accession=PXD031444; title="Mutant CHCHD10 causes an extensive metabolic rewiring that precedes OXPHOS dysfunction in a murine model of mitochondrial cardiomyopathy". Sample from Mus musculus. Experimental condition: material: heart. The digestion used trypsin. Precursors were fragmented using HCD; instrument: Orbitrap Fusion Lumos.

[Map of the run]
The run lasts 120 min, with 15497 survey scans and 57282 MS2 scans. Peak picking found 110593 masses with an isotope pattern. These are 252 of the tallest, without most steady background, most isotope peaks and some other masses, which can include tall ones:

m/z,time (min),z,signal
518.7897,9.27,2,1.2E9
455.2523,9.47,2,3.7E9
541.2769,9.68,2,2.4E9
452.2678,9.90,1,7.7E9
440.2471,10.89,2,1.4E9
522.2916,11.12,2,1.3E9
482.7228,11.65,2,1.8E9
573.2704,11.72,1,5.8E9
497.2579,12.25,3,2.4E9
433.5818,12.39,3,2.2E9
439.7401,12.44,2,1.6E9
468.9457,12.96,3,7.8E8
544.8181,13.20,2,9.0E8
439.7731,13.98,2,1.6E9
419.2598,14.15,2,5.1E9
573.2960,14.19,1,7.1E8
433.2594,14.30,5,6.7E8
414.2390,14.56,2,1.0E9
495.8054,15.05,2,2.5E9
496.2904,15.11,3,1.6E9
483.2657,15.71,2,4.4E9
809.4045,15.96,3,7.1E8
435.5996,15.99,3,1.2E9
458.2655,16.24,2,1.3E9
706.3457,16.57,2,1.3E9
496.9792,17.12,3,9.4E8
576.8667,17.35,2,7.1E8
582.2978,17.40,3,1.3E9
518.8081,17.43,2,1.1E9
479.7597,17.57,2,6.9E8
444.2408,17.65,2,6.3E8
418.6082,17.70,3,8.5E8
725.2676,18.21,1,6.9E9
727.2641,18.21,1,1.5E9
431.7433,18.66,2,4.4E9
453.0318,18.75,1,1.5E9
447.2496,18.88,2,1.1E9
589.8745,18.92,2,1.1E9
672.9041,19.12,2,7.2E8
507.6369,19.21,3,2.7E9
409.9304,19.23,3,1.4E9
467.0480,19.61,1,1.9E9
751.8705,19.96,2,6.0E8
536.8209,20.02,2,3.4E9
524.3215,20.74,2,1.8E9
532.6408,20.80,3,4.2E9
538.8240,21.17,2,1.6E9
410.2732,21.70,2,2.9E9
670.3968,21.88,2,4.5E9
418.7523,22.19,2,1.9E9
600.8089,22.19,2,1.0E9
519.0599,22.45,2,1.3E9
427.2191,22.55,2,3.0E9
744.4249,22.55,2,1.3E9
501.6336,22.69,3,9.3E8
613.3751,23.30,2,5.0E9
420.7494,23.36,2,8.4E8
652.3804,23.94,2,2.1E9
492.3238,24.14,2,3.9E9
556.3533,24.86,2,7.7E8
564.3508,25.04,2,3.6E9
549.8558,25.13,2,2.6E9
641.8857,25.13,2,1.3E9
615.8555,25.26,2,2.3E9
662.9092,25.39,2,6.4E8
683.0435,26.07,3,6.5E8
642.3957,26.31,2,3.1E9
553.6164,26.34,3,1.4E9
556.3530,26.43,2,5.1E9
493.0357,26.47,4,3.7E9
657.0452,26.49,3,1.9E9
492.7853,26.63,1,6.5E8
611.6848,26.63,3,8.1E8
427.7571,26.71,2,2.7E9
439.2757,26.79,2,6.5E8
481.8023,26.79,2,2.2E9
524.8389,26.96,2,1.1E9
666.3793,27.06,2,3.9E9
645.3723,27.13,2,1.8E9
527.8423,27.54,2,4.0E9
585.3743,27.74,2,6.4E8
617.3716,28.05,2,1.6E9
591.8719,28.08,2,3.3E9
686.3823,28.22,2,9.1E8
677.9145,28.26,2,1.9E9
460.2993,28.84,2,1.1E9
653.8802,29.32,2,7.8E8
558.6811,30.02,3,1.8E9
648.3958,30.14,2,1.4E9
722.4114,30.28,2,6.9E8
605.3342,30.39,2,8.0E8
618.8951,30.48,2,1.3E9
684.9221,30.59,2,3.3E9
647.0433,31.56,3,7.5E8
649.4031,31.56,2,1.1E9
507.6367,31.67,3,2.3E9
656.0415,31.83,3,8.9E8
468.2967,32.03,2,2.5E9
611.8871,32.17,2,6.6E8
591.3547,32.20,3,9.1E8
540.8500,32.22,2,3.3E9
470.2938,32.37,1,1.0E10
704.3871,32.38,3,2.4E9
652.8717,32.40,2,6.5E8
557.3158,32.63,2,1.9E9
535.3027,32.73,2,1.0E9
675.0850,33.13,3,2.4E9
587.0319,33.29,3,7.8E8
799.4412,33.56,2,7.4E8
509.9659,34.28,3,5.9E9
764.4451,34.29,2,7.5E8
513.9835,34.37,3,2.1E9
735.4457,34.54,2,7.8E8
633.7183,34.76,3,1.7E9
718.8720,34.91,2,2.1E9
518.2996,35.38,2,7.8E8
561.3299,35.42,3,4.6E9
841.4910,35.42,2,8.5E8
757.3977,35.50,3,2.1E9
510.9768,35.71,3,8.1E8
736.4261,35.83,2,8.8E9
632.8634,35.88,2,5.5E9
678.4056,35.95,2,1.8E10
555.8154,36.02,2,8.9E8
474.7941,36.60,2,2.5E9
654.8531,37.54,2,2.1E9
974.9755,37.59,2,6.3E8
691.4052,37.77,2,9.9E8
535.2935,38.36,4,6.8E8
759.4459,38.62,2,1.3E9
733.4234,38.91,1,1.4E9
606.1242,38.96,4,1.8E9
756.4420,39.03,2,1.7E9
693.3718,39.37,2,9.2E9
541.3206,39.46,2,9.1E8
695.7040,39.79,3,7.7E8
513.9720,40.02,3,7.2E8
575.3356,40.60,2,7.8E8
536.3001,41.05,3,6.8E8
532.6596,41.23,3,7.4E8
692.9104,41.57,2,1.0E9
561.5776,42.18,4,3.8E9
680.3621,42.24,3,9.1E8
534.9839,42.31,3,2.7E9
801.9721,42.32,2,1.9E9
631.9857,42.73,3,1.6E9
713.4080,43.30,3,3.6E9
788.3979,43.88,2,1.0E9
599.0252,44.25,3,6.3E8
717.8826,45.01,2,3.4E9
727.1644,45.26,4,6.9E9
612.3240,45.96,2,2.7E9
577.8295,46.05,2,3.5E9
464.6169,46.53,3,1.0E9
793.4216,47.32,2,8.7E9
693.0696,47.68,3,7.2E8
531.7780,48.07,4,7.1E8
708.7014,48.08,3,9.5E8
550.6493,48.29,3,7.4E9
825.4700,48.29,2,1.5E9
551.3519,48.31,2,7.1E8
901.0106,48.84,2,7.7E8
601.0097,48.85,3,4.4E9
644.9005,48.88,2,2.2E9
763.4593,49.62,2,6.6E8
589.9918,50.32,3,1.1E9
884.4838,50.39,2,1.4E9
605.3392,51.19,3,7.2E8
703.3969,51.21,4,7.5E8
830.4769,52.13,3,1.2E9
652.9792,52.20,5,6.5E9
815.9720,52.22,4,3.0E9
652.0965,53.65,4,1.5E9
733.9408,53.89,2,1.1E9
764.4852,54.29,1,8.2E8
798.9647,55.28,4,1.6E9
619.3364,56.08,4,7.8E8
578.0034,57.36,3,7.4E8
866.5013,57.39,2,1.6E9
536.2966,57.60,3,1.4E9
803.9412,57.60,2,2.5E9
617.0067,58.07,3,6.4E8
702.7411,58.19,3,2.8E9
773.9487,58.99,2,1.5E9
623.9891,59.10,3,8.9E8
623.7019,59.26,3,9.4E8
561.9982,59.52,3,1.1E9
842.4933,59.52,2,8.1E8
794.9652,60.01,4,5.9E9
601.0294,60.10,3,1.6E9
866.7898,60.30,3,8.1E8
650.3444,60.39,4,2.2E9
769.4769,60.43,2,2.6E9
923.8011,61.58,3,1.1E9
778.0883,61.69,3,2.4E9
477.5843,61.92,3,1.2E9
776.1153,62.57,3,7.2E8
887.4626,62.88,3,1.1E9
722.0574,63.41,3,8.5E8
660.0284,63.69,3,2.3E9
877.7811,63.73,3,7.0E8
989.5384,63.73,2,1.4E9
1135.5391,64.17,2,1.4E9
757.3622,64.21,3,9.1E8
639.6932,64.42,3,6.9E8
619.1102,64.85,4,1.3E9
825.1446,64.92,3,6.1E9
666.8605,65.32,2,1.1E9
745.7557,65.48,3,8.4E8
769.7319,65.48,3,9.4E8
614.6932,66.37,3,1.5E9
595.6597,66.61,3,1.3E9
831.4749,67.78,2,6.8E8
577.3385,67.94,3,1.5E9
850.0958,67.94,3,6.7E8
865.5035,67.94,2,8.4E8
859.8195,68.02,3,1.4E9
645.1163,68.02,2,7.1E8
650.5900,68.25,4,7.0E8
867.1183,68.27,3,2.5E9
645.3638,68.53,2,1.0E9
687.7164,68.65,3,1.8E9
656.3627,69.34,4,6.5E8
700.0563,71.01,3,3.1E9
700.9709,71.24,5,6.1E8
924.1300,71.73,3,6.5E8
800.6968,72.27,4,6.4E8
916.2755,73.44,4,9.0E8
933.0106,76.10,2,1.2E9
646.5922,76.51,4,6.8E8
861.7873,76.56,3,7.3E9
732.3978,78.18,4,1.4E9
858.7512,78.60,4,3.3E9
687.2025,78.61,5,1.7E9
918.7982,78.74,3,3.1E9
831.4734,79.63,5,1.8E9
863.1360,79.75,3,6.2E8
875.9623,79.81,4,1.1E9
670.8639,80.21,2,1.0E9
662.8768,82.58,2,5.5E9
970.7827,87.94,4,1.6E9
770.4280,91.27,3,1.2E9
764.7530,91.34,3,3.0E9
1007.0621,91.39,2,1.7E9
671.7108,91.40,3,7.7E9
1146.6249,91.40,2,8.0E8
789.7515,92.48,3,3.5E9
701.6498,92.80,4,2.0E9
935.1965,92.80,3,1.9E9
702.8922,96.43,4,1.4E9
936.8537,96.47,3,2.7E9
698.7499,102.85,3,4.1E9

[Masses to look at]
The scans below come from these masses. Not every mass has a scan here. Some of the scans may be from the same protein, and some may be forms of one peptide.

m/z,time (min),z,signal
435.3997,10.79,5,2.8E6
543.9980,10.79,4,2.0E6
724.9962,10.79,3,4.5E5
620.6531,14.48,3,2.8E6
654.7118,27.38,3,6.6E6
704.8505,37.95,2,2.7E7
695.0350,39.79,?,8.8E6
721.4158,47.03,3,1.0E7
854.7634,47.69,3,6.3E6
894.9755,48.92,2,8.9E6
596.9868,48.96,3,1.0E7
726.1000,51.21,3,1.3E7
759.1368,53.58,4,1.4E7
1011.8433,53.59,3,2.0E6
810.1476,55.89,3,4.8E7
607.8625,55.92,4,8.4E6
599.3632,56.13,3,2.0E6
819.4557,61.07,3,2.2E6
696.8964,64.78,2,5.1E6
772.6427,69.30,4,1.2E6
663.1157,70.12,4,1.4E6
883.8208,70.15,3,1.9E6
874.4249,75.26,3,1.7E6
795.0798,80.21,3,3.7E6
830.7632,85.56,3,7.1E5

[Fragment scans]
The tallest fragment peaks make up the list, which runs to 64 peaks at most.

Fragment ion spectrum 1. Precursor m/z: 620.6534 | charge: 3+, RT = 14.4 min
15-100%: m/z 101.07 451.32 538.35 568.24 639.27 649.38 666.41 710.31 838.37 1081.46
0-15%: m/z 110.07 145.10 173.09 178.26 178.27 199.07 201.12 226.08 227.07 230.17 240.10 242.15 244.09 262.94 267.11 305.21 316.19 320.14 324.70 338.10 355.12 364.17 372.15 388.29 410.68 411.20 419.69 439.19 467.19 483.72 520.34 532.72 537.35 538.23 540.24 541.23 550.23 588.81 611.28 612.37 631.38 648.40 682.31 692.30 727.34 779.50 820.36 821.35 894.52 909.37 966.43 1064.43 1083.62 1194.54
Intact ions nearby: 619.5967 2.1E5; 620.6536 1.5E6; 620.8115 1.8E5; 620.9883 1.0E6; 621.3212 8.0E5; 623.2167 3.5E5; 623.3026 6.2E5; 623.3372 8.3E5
Candidates:
1. TAEHEAAQQDLQSK[TMTpro] (secure, 99%)
From: Kinectin (Ktn1, Q61595)
Explained peaks: 538.35 y2, 451.32 y1, 710.31 b7, 666.41 y3, 1081.46 b10, 639.27 b6, 838.37 b8, 649.38 y3-NH3, 568.24 b5, 101.07 imm Q, 244.09 QD internal, 324.70 y3-H2O++, 439.19 b4, 541.23 b10++, 648.40 y3-H2O, 267.11 EH internal, 1064.43 b10-NH3, 692.30 b7-H2O, 419.69 b8++, 305.21 whole tag, 145.10 a2, 173.09 b2, 779.50 y4, 966.43 b9, 682.31 a7, 242.15 LQ internal, 411.20 a4, 1194.54 b11, 320.14 b6++, 467.19 AEHE internal, 611.28 a6, 532.72 b10-NH3++, 410.68 b8-H2O++, 540.24 a5, 894.52 y5, 821.35 b8-NH3, 483.72 b9++, 520.34 y2-H2O, 110.07 imm H, 372.15 QQD internal, 550.23 b5-H2O, 820.36 b8-H2O

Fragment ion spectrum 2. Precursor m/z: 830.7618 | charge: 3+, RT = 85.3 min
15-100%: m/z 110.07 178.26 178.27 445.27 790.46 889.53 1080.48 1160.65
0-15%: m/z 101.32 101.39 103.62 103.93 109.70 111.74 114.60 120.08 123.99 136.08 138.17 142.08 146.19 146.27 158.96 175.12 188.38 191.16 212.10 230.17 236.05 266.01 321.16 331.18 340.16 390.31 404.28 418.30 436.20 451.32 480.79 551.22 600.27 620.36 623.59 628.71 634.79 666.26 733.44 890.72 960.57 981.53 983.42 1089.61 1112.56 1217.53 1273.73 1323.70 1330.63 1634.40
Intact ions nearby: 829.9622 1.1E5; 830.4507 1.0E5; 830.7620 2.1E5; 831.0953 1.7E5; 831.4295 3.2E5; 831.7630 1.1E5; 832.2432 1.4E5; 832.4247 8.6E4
Candidates:
1. [TMTpro]-ISDLGVAEALHPFAVDDTC[Carbamidomethyl]R (secure, 99%)
From: Serine/threonine-protein kinase STK11 (Stk11, Q9WTK7)
Explained peaks: 1080.48 y9, 110.07 imm H, 790.46 b5, 889.53 b6, 1160.65 b9, 551.22 y4, 620.36 b3, 436.20 y3, 418.30 b1, 1273.73 b10, 983.42 y8, 600.27 y10-H2O++, 960.57 b7, 1217.53 y10, 733.44 b4, 1330.63 y11, 1089.61 b8, 120.08 imm F, 666.26 y5, 390.31 a1, 175.12 y1

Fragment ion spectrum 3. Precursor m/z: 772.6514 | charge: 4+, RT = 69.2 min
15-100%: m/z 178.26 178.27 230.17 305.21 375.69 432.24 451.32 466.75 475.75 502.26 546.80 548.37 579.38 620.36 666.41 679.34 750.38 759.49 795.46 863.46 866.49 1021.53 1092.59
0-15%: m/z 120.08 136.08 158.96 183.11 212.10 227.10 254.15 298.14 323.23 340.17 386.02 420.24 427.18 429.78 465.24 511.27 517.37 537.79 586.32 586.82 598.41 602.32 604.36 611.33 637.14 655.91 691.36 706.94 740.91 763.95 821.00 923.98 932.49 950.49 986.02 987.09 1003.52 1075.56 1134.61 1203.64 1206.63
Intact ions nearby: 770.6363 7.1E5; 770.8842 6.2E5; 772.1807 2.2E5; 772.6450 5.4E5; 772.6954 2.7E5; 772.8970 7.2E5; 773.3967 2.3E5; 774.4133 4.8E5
Candidates:
1. [TMTpro]-C[Carbamidomethyl]VDALSAISVQTATC[Carbamidomethyl]NPEAESQK[TMTpro] (probable, 90%)
From: Macrophage mannose receptor 1 (Mrc1, Q61830)
Explained peaks: 451.32 y1, 750.38 b4, 666.41 y3, 1092.59 y7, 1021.53 b7, 863.46 b5, 579.38 y2, 866.49 y5, 795.46 y4, 305.21 whole tag, 679.34 b3, 546.80 y7++, 950.49 b6, 1134.61 b8, 1003.52 b7-H2O, 212.10 NP internal, 465.24 b1, 932.49 b6-H2O, 1203.64 b9-H2O, 1075.56 y7-NH3, 227.10 PE internal, 298.14 PEA internal, 1206.63 y8, 427.18 PEAE internal, 537.79 y7-H2O++

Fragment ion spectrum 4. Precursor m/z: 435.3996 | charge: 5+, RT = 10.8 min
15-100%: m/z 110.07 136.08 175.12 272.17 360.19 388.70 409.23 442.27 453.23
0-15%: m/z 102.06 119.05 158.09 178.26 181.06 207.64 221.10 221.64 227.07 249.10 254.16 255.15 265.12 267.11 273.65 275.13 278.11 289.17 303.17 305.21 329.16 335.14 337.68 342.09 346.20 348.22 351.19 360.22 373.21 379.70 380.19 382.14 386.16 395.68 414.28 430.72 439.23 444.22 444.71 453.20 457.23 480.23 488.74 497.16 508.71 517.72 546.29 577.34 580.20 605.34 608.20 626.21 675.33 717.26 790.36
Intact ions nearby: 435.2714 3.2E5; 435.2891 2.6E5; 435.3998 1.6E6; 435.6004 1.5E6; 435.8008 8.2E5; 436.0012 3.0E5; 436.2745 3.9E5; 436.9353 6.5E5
Candidates:
1. [TMTpro]-HYNGEAYEDDEHHPR (secure, 99%)
From: DnaJ homolog subfamily A member 1 (Dnaja1, P63037)
Explained peaks: 136.08 imm Y, 272.17 y2, 442.27 b1, 388.70 b4++, 110.07 imm H, 360.19 b3++, 409.23 y3, 453.23 b5++, 175.12 y1, 102.06 imm E, 414.28 a1, 488.74 b6++, 546.29 y4, 273.65 y4++, 508.71 y8-H2O++, 221.64 b1++, 605.34 b2, 444.71 b5-NH3++, 255.15 y2-NH3, 480.23 b6-NH3++, 453.20 y7++, 303.17 b2++, 305.21 whole tag, 267.11 EH internal, 395.68 y6++, 517.72 y8++, 497.16 DDEH internal, 329.16 y5-H2O++, 275.13 HH internal, 675.33 y5, 249.10 EH-H2O internal, 278.11 YN internal, 790.36 y6, 158.09 y1-NH3, 380.19 b4-NH3++, 335.14 YNG internal, 577.34 a2, 254.16 y2-H2O, 382.14 DEH internal, 351.19 b3-H2O++, 444.22 b5-H2O++, 379.70 b4-H2O++

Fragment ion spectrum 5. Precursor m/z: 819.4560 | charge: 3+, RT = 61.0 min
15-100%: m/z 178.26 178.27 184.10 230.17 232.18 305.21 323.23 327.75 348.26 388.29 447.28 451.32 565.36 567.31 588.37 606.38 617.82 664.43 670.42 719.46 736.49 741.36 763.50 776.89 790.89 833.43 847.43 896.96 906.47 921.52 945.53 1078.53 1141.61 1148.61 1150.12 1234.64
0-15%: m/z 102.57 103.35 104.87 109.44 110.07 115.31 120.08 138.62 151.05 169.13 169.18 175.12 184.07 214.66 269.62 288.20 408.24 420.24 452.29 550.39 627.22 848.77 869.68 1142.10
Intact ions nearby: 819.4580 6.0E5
Candidates:
1. [TMTpro]-FDAERPVDC[Carbamidomethyl]SVIVVNK[TMTpro] (secure, 99%)
From: Nuclear receptor coactivator 5 (Ncoa5, Q91W39)
Explained peaks: 847.43 b12++, 451.32 y1, 617.82 b8++, 790.89 b11++, 896.96 b13++, 565.36 y2, 906.47 b5-NH3, 305.21 whole tag, 763.50 y4, 664.43 y3, 567.31 b2, 945.53 y14++, 1234.64 b8, 741.36 b10++, 120.08 imm F, 452.29 b1

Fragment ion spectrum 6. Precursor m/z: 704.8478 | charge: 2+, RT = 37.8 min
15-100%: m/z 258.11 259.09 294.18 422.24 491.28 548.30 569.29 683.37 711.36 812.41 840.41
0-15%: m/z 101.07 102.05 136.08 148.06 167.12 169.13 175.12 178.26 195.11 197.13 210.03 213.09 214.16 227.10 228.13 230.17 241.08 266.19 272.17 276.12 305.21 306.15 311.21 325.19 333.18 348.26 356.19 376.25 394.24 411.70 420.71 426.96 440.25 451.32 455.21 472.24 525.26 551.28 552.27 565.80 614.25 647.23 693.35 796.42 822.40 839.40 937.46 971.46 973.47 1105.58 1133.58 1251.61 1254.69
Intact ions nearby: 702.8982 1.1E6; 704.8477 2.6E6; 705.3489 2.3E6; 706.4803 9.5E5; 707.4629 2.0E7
Candidates:
1. [TMTpro]-ADGYEPPVQE (secure, 99%)
From: Small ribosomal subunit protein eS1 (Rps3a, P97351)
Explained peaks: 840.41 b5, 569.29 y5, 711.36 b4, 258.11 y2-H2O, 259.09 y2-NH3, 812.41 a5, 683.37 a4, 422.24 PPVQ internal, 548.30 b3, 491.28 b2, 294.18 PPV internal, 276.12 y2, 325.19 PVQ internal, 376.25 b1, 472.24 y4, 169.13 PV-CO internal, 937.46 b6, 136.08 imm Y, 552.27 y5-NH3, 197.13 PV internal, 822.40 b5-H2O, 195.11 PP internal, 455.21 y4-NH3, 305.21 whole tag, 101.07 imm Q, 102.05 imm E, 348.26 a1, 1105.58 a8, 167.12 PP-CO internal, 228.13 VQ internal, 1133.58 b8, 148.06 y1, 551.28 y5-H2O, 227.10 EP internal, 693.35 b4-H2O

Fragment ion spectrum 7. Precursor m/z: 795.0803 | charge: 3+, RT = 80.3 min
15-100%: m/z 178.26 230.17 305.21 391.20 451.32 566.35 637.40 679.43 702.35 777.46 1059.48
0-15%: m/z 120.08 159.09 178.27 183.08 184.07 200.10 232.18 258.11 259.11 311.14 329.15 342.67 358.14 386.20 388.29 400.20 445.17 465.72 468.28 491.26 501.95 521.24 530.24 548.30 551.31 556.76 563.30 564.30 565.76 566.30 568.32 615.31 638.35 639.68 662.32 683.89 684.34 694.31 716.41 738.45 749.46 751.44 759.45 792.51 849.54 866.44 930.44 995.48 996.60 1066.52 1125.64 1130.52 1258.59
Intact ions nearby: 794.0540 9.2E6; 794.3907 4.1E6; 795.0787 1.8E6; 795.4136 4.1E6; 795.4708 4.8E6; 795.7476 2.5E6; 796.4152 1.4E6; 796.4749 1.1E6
Candidates:
1. [TMTpro]-YM[Oxidation]SPMEAQEFGILDK[TMTpro] (secure, 99%)
From: ATP-dependent Clp protease proteolytic subunit, mitochondrial (Clpp, O88696)
Explained peaks: 451.32 y1, 679.43 y3, 566.35 y2, 702.35 b3, 305.21 whole tag, 1059.48 b6, 930.44 b5, 1130.52 b7, 849.54 y5, 615.31 b2, 358.14 PME internal, 468.28 b1, 258.11 QE internal, 684.34 b3-H2O, 120.08 imm F, 200.10 AQ internal, 996.60 y6, 638.35 b3-CH4SO, 329.15 EAQ internal, 792.51 y4, 995.48 b6-CH4SO, 866.44 b5-CH4SO, 551.31 b2-CH4SO, 311.14 EAQ-H2O internal, 445.17 SPME internal, 1125.64 y7, 1258.59 b8, 1066.52 b7-CH4SO

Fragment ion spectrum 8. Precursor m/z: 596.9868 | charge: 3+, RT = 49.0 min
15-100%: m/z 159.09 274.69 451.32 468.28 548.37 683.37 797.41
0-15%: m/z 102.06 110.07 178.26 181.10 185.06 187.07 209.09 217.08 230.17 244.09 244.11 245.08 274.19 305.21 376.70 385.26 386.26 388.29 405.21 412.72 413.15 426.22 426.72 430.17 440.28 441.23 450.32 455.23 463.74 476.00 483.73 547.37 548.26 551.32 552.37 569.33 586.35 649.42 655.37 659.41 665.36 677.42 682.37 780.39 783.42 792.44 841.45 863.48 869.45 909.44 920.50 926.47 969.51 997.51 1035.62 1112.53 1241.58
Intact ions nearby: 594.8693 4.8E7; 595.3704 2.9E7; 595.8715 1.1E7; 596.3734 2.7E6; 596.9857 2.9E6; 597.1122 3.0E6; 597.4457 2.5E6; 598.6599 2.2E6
Candidates:
1. [TMTpro]-YTNWGADEPK[TMTpro] (secure, 99%)
From: Macrophage mannose receptor 1 (Mrc1, Q61830)
Explained peaks: 548.37 y2, 683.37 b3, 274.69 y2++, 451.32 y1, 159.09 imm W, 468.28 b1, 569.33 b2, 926.47 b5, 245.08 DE internal, 869.45 b4, 792.44 y4, 305.21 whole tag, 659.41 y3-H2O, 841.45 a4, 1112.53 b7, 909.44 b5-NH3, 244.09 GAD internal, 655.37 a3, 665.36 b3-H2O, 441.23 y9+++, 997.51 b6, 677.42 y3, 440.28 a1, 430.17 WGAD internal, 187.07 AD internal, 217.08 DE-CO internal, 102.06 imm E, 920.50 y6, 551.32 b2-H2O, 863.48 y5, 1241.58 b8, 969.51 a6, 244.11 WG internal

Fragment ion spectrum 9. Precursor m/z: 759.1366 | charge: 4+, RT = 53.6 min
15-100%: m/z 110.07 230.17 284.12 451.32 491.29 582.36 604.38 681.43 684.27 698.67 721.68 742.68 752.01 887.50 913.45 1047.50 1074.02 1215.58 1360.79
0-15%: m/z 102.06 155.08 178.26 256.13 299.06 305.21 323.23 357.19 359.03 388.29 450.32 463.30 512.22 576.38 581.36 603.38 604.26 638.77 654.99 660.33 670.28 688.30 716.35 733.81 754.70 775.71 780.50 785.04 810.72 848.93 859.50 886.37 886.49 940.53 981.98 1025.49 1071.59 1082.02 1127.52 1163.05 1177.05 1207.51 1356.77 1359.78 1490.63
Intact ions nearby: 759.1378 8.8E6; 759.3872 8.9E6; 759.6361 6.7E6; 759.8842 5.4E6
Candidates:
1. [TMTpro]-WLPGEPSHENNRQEDC[Carbamidomethyl]VVMK[TMTpro] (secure, 99%)
From: Macrophage mannose receptor 1 (Mrc1, Q61830)
Explained peaks: 604.38 b2, 582.36 y2, 491.29 b1, 451.32 y1, 887.50 b5, 681.43 y3, 752.01 b16+++, 1074.02 y15++, 284.12 PGE internal, 698.67 b15+++, 913.45 y12++, 1047.50 b15++, 110.07 imm H, 1215.58 y18++, 848.93 y11++, 1127.52 b16++, 305.21 whole tag, 940.53 y5, 463.30 a1, 859.50 a5, 981.98 y13++, 1025.49 y14++, 155.08 PG internal, 810.72 y18+++, 1071.59 b7, 576.38 a2, 654.99 y13+++, 716.35 y15+++, 1177.05 b17++, 780.50 y4, 785.04 b17+++, 660.33 b14+++, 102.06 imm E

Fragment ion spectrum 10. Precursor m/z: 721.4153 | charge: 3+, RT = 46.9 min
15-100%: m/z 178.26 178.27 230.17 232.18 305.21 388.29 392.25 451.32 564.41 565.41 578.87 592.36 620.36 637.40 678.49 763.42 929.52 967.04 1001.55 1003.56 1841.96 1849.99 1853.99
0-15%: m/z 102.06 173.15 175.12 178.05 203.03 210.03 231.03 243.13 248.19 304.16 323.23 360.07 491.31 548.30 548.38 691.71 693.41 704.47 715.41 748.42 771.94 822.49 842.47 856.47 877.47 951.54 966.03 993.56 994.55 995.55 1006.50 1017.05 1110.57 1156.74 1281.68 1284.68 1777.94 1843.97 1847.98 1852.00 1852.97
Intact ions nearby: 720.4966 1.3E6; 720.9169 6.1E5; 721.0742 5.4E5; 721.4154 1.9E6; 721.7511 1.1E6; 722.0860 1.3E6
Candidates:
1. [TMTpro]-SVEQEESK[TMTpro]WK[TMTpro] (secure, 99%)
From: Kinectin (Ktn1, Q61595)
Explained peaks: 451.32 y1, 305.21 whole tag, 637.40 y2, 592.36 a3, 763.42 b8++, 392.25 b1, 620.36 b3, 578.87 y4++, 491.31 b2, 877.47 b5, 1006.50 b6, 748.42 b4, 771.94 y7++, 1156.74 y4, 856.47 b9++, 715.41 parent-H2O+++, 102.06 imm E

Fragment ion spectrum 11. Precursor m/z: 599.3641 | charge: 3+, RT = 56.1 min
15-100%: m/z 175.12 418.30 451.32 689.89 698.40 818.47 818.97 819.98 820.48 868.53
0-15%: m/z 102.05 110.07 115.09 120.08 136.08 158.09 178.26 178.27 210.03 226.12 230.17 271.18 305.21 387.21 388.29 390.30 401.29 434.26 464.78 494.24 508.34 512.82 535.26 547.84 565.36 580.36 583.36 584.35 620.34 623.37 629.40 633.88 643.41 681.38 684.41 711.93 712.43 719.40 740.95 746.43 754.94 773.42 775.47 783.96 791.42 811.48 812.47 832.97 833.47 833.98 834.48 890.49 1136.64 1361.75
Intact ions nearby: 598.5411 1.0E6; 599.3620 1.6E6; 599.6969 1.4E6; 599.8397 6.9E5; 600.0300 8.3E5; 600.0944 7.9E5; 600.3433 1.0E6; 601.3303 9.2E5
Candidates:
1. [TMTpro]-IPQERPAAVELLR (secure, 99%)
From: Serine/threonine-protein kinase TAO3 (Taok3, Q8BYC6)
Explained peaks: 868.53 y8, 418.30 b1, 698.40 b10++, 175.12 y1, 689.89 y12++, 754.94 b11++, 305.21 whole tag, 811.48 b12++, 464.78 b5++, 401.29 y3, 681.38 y12-NH3++, 1361.75 y12-NH3, 512.82 y9++, 633.88 b9++, 102.05 imm E, 390.30 a1, 271.18 y2-NH3, 643.41 b3, 158.09 y1-NH3, 629.40 y5, 746.43 b11-NH3++, 1136.64 y10-NH3

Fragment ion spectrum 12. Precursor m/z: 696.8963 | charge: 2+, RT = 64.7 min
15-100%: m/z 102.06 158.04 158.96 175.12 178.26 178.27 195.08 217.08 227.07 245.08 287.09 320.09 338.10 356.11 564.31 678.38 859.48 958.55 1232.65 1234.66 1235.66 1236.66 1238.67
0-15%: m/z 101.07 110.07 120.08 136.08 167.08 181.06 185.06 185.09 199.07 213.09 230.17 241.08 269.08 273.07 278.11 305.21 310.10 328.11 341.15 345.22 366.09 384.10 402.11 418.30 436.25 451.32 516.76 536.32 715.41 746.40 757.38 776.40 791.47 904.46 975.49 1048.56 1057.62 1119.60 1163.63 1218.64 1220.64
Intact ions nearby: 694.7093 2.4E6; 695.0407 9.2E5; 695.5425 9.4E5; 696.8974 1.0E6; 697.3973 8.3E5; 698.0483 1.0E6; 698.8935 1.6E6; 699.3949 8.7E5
Candidates:
1. [TMTpro]-LMELQEAVR (probable, 90%)
From: C-Jun-amino-terminal kinase-interacting protein 4 (Spag9, Q58A65) (or a close relative)
Explained peaks: 102.06 imm E, 175.12 y1, 678.38 b3, 715.41 y6, 305.21 whole tag, 418.30 b1, 975.49 y8, 345.22 y3, 791.47 b4, 101.07 imm Q, 1048.56 b6, 1119.60 b7

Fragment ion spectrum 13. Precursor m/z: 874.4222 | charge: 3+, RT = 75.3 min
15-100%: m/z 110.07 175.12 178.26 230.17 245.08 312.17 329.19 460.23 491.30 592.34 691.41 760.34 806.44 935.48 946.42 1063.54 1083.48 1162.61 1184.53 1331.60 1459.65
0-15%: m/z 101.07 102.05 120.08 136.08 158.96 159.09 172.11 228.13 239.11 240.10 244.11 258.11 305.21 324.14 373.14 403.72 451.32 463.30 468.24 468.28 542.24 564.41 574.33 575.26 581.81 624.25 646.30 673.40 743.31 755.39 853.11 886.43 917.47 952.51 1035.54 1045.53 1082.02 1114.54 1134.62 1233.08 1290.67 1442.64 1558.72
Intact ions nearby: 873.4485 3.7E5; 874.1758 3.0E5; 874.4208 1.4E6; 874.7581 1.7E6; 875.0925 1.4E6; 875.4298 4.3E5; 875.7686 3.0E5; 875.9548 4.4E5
Candidates:
1. [TMTpro]-WTVDEQVQFTHWNADMPGR (secure, 99%)
From: Macrophage mannose receptor 1 (Mrc1, Q61830)
Explained peaks: 460.23 y4, 946.42 y8, 806.44 b4, 1063.54 b6, 760.34 y7, 691.41 b3, 935.48 b5, 110.07 imm H, 329.19 y3, 1083.48 y9, 592.34 b2, 1184.53 y10, 1162.61 b7, 491.30 b1, 1331.60 y11, 175.12 y1, 245.08 DE internal, 312.17 y3-NH3, 1459.65 y12, 101.07 imm Q, 646.30 y6, 305.21 whole tag, 575.26 y5, 324.14 HW internal, 159.09 imm W, 120.08 imm F, 542.24 y9++, 463.30 a1, 1290.67 b8, 673.40 b3-H2O, 102.05 imm E, 574.33 b2-H2O, 1035.54 a6, 373.14 DEQ internal, 239.11 TH internal, 917.47 b5-H2O, 228.13 QV internal, 1045.53 b6-H2O, 743.31 y7-NH3, 1558.72 y13, 258.11 EQ internal, 1134.62 a7, 1442.64 y12-NH3, 240.10 EQ-H2O internal

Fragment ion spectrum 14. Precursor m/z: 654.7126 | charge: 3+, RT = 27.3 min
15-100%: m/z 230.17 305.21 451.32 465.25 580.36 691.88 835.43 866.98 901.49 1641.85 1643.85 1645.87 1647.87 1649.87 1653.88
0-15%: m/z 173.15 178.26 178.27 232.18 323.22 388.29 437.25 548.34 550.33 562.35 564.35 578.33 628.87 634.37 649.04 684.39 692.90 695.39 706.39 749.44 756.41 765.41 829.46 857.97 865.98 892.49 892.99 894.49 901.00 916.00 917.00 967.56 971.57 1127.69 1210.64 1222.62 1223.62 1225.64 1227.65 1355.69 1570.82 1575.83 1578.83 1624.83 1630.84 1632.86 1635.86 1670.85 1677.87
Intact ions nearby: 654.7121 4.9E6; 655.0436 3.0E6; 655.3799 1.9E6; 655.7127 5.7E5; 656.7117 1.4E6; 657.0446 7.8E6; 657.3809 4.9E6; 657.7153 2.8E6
Candidates:
1. [TMTpro]-C[Carbamidomethyl]IQEK[TMTpro]DEK[TMTpro] (secure, 99%)
From: Kinectin (Ktn1, Q61595)
Explained peaks: 580.36 y2, 305.21 whole tag, 465.25 b1, 691.88 b6++, 451.32 y1, 835.43 b4, 695.39 y3, 706.39 b3, 578.33 b2, 756.41 b7++, 634.37 b5++, 692.90 y6++, 749.44 y7++, 564.35 y4++, 1127.69 y4, 628.87 y5++, 437.25 a1, 550.33 a2, 562.35 y2-H2O, 684.39 y6-NH3++, 649.04 parent-NH3+++

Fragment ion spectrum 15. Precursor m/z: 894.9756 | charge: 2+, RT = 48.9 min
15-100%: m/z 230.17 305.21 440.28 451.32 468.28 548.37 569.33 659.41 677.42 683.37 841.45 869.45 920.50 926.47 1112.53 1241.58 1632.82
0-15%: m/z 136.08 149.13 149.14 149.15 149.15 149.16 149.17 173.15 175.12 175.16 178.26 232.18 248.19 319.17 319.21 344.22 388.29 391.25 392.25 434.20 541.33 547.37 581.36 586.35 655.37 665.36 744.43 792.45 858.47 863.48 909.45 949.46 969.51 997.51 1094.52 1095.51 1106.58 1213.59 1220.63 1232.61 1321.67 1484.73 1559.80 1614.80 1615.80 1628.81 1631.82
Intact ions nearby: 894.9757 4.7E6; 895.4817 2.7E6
The same neutral mass as scan 8, at another charge and at about the same time. Recurring here: scan 8's b7, b8, y1, y2, y3, y4, y5 and y6.
Candidates:
1. [TMTpro]-YTNWGADEPK[TMTpro] (secure, 99%)
From: Macrophage mannose receptor 1 (Mrc1, Q61830)
Explained peaks: 548.37 y2, 468.28 b1, 1112.53 b7, 683.37 b3, 305.21 whole tag, 440.28 a1, 659.41 y3-H2O, 1241.58 b8, 920.50 y6, 451.32 y1, 677.42 y3, 841.45 a4, 926.47 b5, 869.45 b4, 569.33 b2, 792.45 y4, 997.51 b6, 1106.58 y7, 655.37 a3, 863.48 y5, 1321.67 y9, 1220.63 y8, 1213.59 a8, 136.08 imm Y, 1095.51 b7-NH3, 541.33 a2, 909.45 b5-NH3, 665.36 b3-H2O, 1094.52 b7-H2O, 969.51 a6

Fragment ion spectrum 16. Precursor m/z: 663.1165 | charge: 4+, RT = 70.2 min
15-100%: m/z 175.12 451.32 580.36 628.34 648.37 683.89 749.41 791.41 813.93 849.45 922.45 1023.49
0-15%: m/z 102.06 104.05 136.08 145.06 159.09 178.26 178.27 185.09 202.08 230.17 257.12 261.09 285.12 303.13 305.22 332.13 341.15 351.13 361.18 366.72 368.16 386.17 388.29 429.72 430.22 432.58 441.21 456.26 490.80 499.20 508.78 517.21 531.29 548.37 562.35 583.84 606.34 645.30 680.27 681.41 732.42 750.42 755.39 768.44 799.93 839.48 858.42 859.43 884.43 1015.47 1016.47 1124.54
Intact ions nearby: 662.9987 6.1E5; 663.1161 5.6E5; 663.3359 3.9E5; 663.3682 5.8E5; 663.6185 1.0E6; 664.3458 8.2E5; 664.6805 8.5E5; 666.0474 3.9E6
Candidates:
1. [TMTpro]-EK[TMTpro]NWEAMEALASTEK[TMTpro] (secure, 99%)
From: Kinectin (Ktn1, Q61595)
Explained peaks: 683.89 b6++, 849.45 b9++, 813.93 b8++, 451.32 y1, 648.37 b5++, 749.41 b7++, 580.36 y2, 768.44 y4, 583.84 b4++, 490.80 b3++, 681.41 y3, 104.05 imm M, 839.48 y5, 102.06 imm E, 305.22 whole tag, 159.09 imm W, 562.35 y2-H2O, 332.13 EAM internal

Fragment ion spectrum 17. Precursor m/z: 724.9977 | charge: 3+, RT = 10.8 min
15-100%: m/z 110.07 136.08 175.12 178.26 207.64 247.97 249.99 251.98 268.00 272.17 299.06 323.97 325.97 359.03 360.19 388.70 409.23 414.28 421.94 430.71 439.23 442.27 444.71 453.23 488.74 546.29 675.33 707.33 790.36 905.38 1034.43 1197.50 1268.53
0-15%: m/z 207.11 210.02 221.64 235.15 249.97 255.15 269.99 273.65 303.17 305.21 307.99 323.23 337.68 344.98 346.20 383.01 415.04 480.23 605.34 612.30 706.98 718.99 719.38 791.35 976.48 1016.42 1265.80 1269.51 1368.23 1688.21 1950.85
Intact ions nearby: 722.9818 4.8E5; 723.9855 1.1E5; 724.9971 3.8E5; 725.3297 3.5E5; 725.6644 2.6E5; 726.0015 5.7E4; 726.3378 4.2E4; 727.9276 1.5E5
The same neutral mass as scan 4, in a different charge state and at about the same time. The peaks in common include that scan's b6++, y1, y2, y3, y4, y4++, y5 and y6.
Candidates:
1. [TMTpro]-HYNGEAYEDDEHHPR (secure, 99%)
From: DnaJ homolog subfamily A member 1 (Dnaja1, P63037)
Explained peaks: 442.27 b1, 272.17 y2, 136.08 imm Y, 388.70 b4++, 409.23 y3, 110.07 imm H, 453.23 b5++, 360.19 b3++, 675.33 y5, 488.74 b6++, 1197.50 y9, 1034.43 y8, 175.12 y1, 790.36 y6, 444.71 b5-NH3++, 414.28 a1, 546.29 y4, 905.38 y7, 1268.53 y10, 305.21 whole tag, 605.34 b2, 221.64 b1++, 480.23 b6-NH3++, 719.38 b3, 1016.42 y8-H2O, 718.99 parent-H2O+++, 255.15 y2-NH3, 976.48 b6, 273.65 y4++, 303.17 b2++

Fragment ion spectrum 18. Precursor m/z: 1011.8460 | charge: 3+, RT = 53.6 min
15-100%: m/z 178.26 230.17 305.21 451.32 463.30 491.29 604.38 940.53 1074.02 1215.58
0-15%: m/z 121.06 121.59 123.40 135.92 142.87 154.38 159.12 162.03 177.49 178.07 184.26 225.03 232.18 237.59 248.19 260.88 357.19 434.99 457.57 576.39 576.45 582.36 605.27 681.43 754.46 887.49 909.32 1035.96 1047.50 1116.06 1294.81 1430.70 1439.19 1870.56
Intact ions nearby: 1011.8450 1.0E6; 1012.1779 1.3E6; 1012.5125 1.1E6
Same neutral mass as scan 9, at another charge and at about the same time. The peaks in common include that scan's b5, b15++, y1, y2, y3, y5, y15++ and y18++.
Candidates:
1. [TMTpro]-WLPGEPSHENNRQEDC[Carbamidomethyl]VVMK[TMTpro] (probable, 90%)
From: Macrophage mannose receptor 1 (Mrc1, Q61830)
Explained peaks: 491.29 b1, 604.38 b2, 463.30 a1, 305.21 whole tag, 1215.58 y18++, 451.32 y1, 1074.02 y15++, 940.53 y5, 887.49 b5, 582.36 y2, 576.39 a2, 1047.50 b15++, 681.43 y3, 605.27 PGEPSH internal

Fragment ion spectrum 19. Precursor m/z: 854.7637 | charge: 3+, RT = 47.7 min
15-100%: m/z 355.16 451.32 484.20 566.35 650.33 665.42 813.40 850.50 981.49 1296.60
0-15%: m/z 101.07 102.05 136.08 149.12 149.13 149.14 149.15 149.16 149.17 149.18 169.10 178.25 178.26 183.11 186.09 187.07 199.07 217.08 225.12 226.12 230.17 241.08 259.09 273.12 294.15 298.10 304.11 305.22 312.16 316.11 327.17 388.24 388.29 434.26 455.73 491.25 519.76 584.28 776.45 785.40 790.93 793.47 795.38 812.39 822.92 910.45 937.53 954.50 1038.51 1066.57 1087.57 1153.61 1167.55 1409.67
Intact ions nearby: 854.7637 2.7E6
Candidates:
1. [TMTpro]-ETDYPAGEELSESGQVDK[TMTpro] (secure, 99%)
From: C-Jun-amino-terminal kinase-interacting protein 4 (Spag9, Q58A65)
Explained peaks: 813.40 b4, 650.33 b3, 566.35 y2, 451.32 y1, 665.42 y3, 981.49 b6, 355.16 PAGE internal, 850.50 y5, 1296.60 b9, 484.20 PAGEE internal, 937.53 y6, 1167.55 b8, 785.40 a4, 187.07 GE internal, 1038.51 b7, 434.26 b1, 226.12 PAG internal, 316.11 GEE internal, 136.08 imm Y, 217.08 TD internal, 169.10 PA internal, 305.22 whole tag, 910.45 b5, 273.12 SGQ internal, 186.09 GQ internal, 1153.61 y8, 1066.57 y7, 1409.67 b10, 199.07 TD-H2O internal, 304.11 SES internal, 259.09 EE internal, 793.47 y4, 102.05 imm E, 776.45 y4-NH3, 101.07 imm Q, 388.24 y4-H2O++, 298.10 GEE-H2O internal, 795.38 b4-H2O, 241.08 EE-H2O internal

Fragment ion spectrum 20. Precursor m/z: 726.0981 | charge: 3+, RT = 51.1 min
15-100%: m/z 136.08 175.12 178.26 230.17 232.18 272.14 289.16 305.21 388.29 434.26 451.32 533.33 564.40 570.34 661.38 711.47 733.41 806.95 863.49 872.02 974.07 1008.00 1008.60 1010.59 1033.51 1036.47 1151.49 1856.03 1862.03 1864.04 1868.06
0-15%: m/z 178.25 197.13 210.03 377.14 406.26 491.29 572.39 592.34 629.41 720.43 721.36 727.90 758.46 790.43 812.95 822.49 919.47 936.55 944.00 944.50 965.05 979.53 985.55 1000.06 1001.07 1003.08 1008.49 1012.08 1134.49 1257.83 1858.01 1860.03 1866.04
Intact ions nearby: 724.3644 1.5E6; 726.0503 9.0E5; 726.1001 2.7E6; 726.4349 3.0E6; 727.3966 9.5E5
Candidates:
1. [TMTpro]-EVQEENK[TMTpro]FLK[TMTpro] (secure, 99%)
From: Kinectin (Ktn1, Q61595)
Explained peaks: 451.32 y1, 434.26 b1, 305.21 whole tag, 711.47 y3, 564.40 y2, 733.41 b7++, 863.49 b9++, 806.95 b8++, 661.38 b3, 533.33 b2, 1033.51 b6, 872.02 y9++, 919.47 b5, 822.49 y8++, 629.41 y5++, 790.43 b4, 572.39 y4++, 758.46 y7++, 720.43 parent-NH3+++, 406.26 a1, 1257.83 y5

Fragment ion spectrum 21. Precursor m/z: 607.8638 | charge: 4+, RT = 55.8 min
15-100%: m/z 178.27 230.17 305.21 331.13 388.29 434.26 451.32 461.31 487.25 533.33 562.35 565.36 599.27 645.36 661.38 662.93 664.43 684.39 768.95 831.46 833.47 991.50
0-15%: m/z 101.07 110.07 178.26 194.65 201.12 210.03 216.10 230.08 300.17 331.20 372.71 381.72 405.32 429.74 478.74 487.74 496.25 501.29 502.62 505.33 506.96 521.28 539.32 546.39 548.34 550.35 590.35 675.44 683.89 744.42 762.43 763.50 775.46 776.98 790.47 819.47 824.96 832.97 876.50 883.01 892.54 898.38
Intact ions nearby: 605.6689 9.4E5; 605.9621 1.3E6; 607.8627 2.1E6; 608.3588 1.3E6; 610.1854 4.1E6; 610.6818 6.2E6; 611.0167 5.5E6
Candidates:
1. [TMTpro]-EVQTNDLK[TMTpro]EVVNK[TMTpro] (secure, 99%)
From: Small ribosomal subunit protein eS1 (Rps3a, P97351)
Explained peaks: 565.36 y2, 533.33 b2, 664.43 y3, 661.38 b3, 833.47 b9++, 434.26 b1, 451.32 y1, 305.21 whole tag, 991.50 b6, 562.35 K[TMTpro]E internal, 331.13 TND internal, 662.93 y6++, 768.95 b8++, 762.43 b4, 763.50 y4, 892.54 y5, 675.44 LK[TMTpro]E internal, 548.34 y2-NH3, 824.96 b9-NH3++, 546.39 LK[TMTpro] internal, 776.98 y8++, 505.33 a2, 216.10 TN internal, 775.46 NDLK[TMTpro] internal, 790.47 DLK[TMTpro]E internal, 883.01 b10++, 744.42 b4-H2O, 230.08 ND internal, 101.07 imm Q

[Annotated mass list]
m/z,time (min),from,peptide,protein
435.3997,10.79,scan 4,[TMTpro]-HYNGEAYEDDEHHPR,Dnaja1
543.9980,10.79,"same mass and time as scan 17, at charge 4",[TMTpro]-HYNGEAYEDDEHHPR,Dnaja1
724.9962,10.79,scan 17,[TMTpro]-HYNGEAYEDDEHHPR,Dnaja1
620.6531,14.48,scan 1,TAEHEAAQQDLQSK[TMTpro],Ktn1
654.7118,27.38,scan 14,[TMTpro]-C[Carbamidomethyl]IQEK[TMTpro]DEK[TMTpro],Ktn1
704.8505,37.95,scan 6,[TMTpro]-ADGYEPPVQE,Rps3a
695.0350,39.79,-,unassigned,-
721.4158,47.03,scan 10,[TMTpro]-SVEQEESK[TMTpro]WK[TMTpro],Ktn1
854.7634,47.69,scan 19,[TMTpro]-ETDYPAGEELSESGQVDK[TMTpro],Spag9
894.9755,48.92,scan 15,[TMTpro]-YTNWGADEPK[TMTpro],Mrc1
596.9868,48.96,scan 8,[TMTpro]-YTNWGADEPK[TMTpro],Mrc1
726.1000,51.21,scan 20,[TMTpro]-EVQEENK[TMTpro]FLK[TMTpro],Ktn1
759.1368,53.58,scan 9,[TMTpro]-WLPGEPSHENNRQEDC[Carbamidomethyl]VVMK[TMTpro],Mrc1
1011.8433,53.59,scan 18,[TMTpro]-WLPGEPSHENNRQEDC[Carbamidomethyl]VVMK[TMTpro],Mrc1
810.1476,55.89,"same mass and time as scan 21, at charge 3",[TMTpro]-EVQTNDLK[TMTpro]EVVNK[TMTpro],Rps3a
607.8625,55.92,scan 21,[TMTpro]-EVQTNDLK[TMTpro]EVVNK[TMTpro],Rps3a
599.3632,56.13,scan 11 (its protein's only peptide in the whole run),[TMTpro]-IPQERPAAVELLR,Taok3 (rests on one peptide)
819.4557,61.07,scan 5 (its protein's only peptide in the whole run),[TMTpro]-FDAERPVDC[Carbamidomethyl]SVIVVNK[TMTpro],Ncoa5 (rests on one peptide)
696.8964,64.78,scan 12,[TMTpro]-LMELQEAVR,Spag9 (or a close relative)
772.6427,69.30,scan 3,[TMTpro]-C[Carbamidomethyl]VDALSAISVQTATC[Carbamidomethyl]NPEAESQK[TMTpro],Mrc1
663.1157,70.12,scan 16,[TMTpro]-EK[TMTpro]NWEAMEALASTEK[TMTpro],Ktn1
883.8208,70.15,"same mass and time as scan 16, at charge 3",[TMTpro]-EK[TMTpro]NWEAMEALASTEK[TMTpro],Ktn1
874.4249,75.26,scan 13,[TMTpro]-WTVDEQVQFTHWNADMPGR,Mrc1
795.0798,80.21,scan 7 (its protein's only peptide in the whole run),[TMTpro]-YM[Oxidation]SPMEAQEFGILDK[TMTpro],Clpp (rests on one peptide)
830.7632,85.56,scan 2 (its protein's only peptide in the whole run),[TMTpro]-ISDLGVAEALHPFAVDDTC[Carbamidomethyl]R,Stk11 (rests on one peptide)

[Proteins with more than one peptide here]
- Scans 1, 10, 14, 16 and 20: 5 peptides of Kinectin (Ktn1, Q61595). These scans cover residues 511-524, 739-746, 945-954, 1010-1024 and 1132-1141 of its 1327 residues.
- Scans 3, 8, 9, 13, 15 and 18: 4 peptides of Macrophage mannose receptor 1 (Mrc1, Q61830). These scans cover residues 35-57, 448-467, 578-596 and 1175-1184 of its 1456 residues.
- Scans 6 and 21: 2 peptides of Small ribosomal subunit protein eS1 (Rps3a, P97351). These scans cover residues 175-187 and 253-262 of its 264 residues.
- Scans 12 and 19: 2 peptides of C-Jun-amino-terminal kinase-interacting protein 4 (Spag9, Q58A65). These scans cover residues 522-530 and 803-820 of its 1321 residues. 1 of the peptides could also come from a close relative.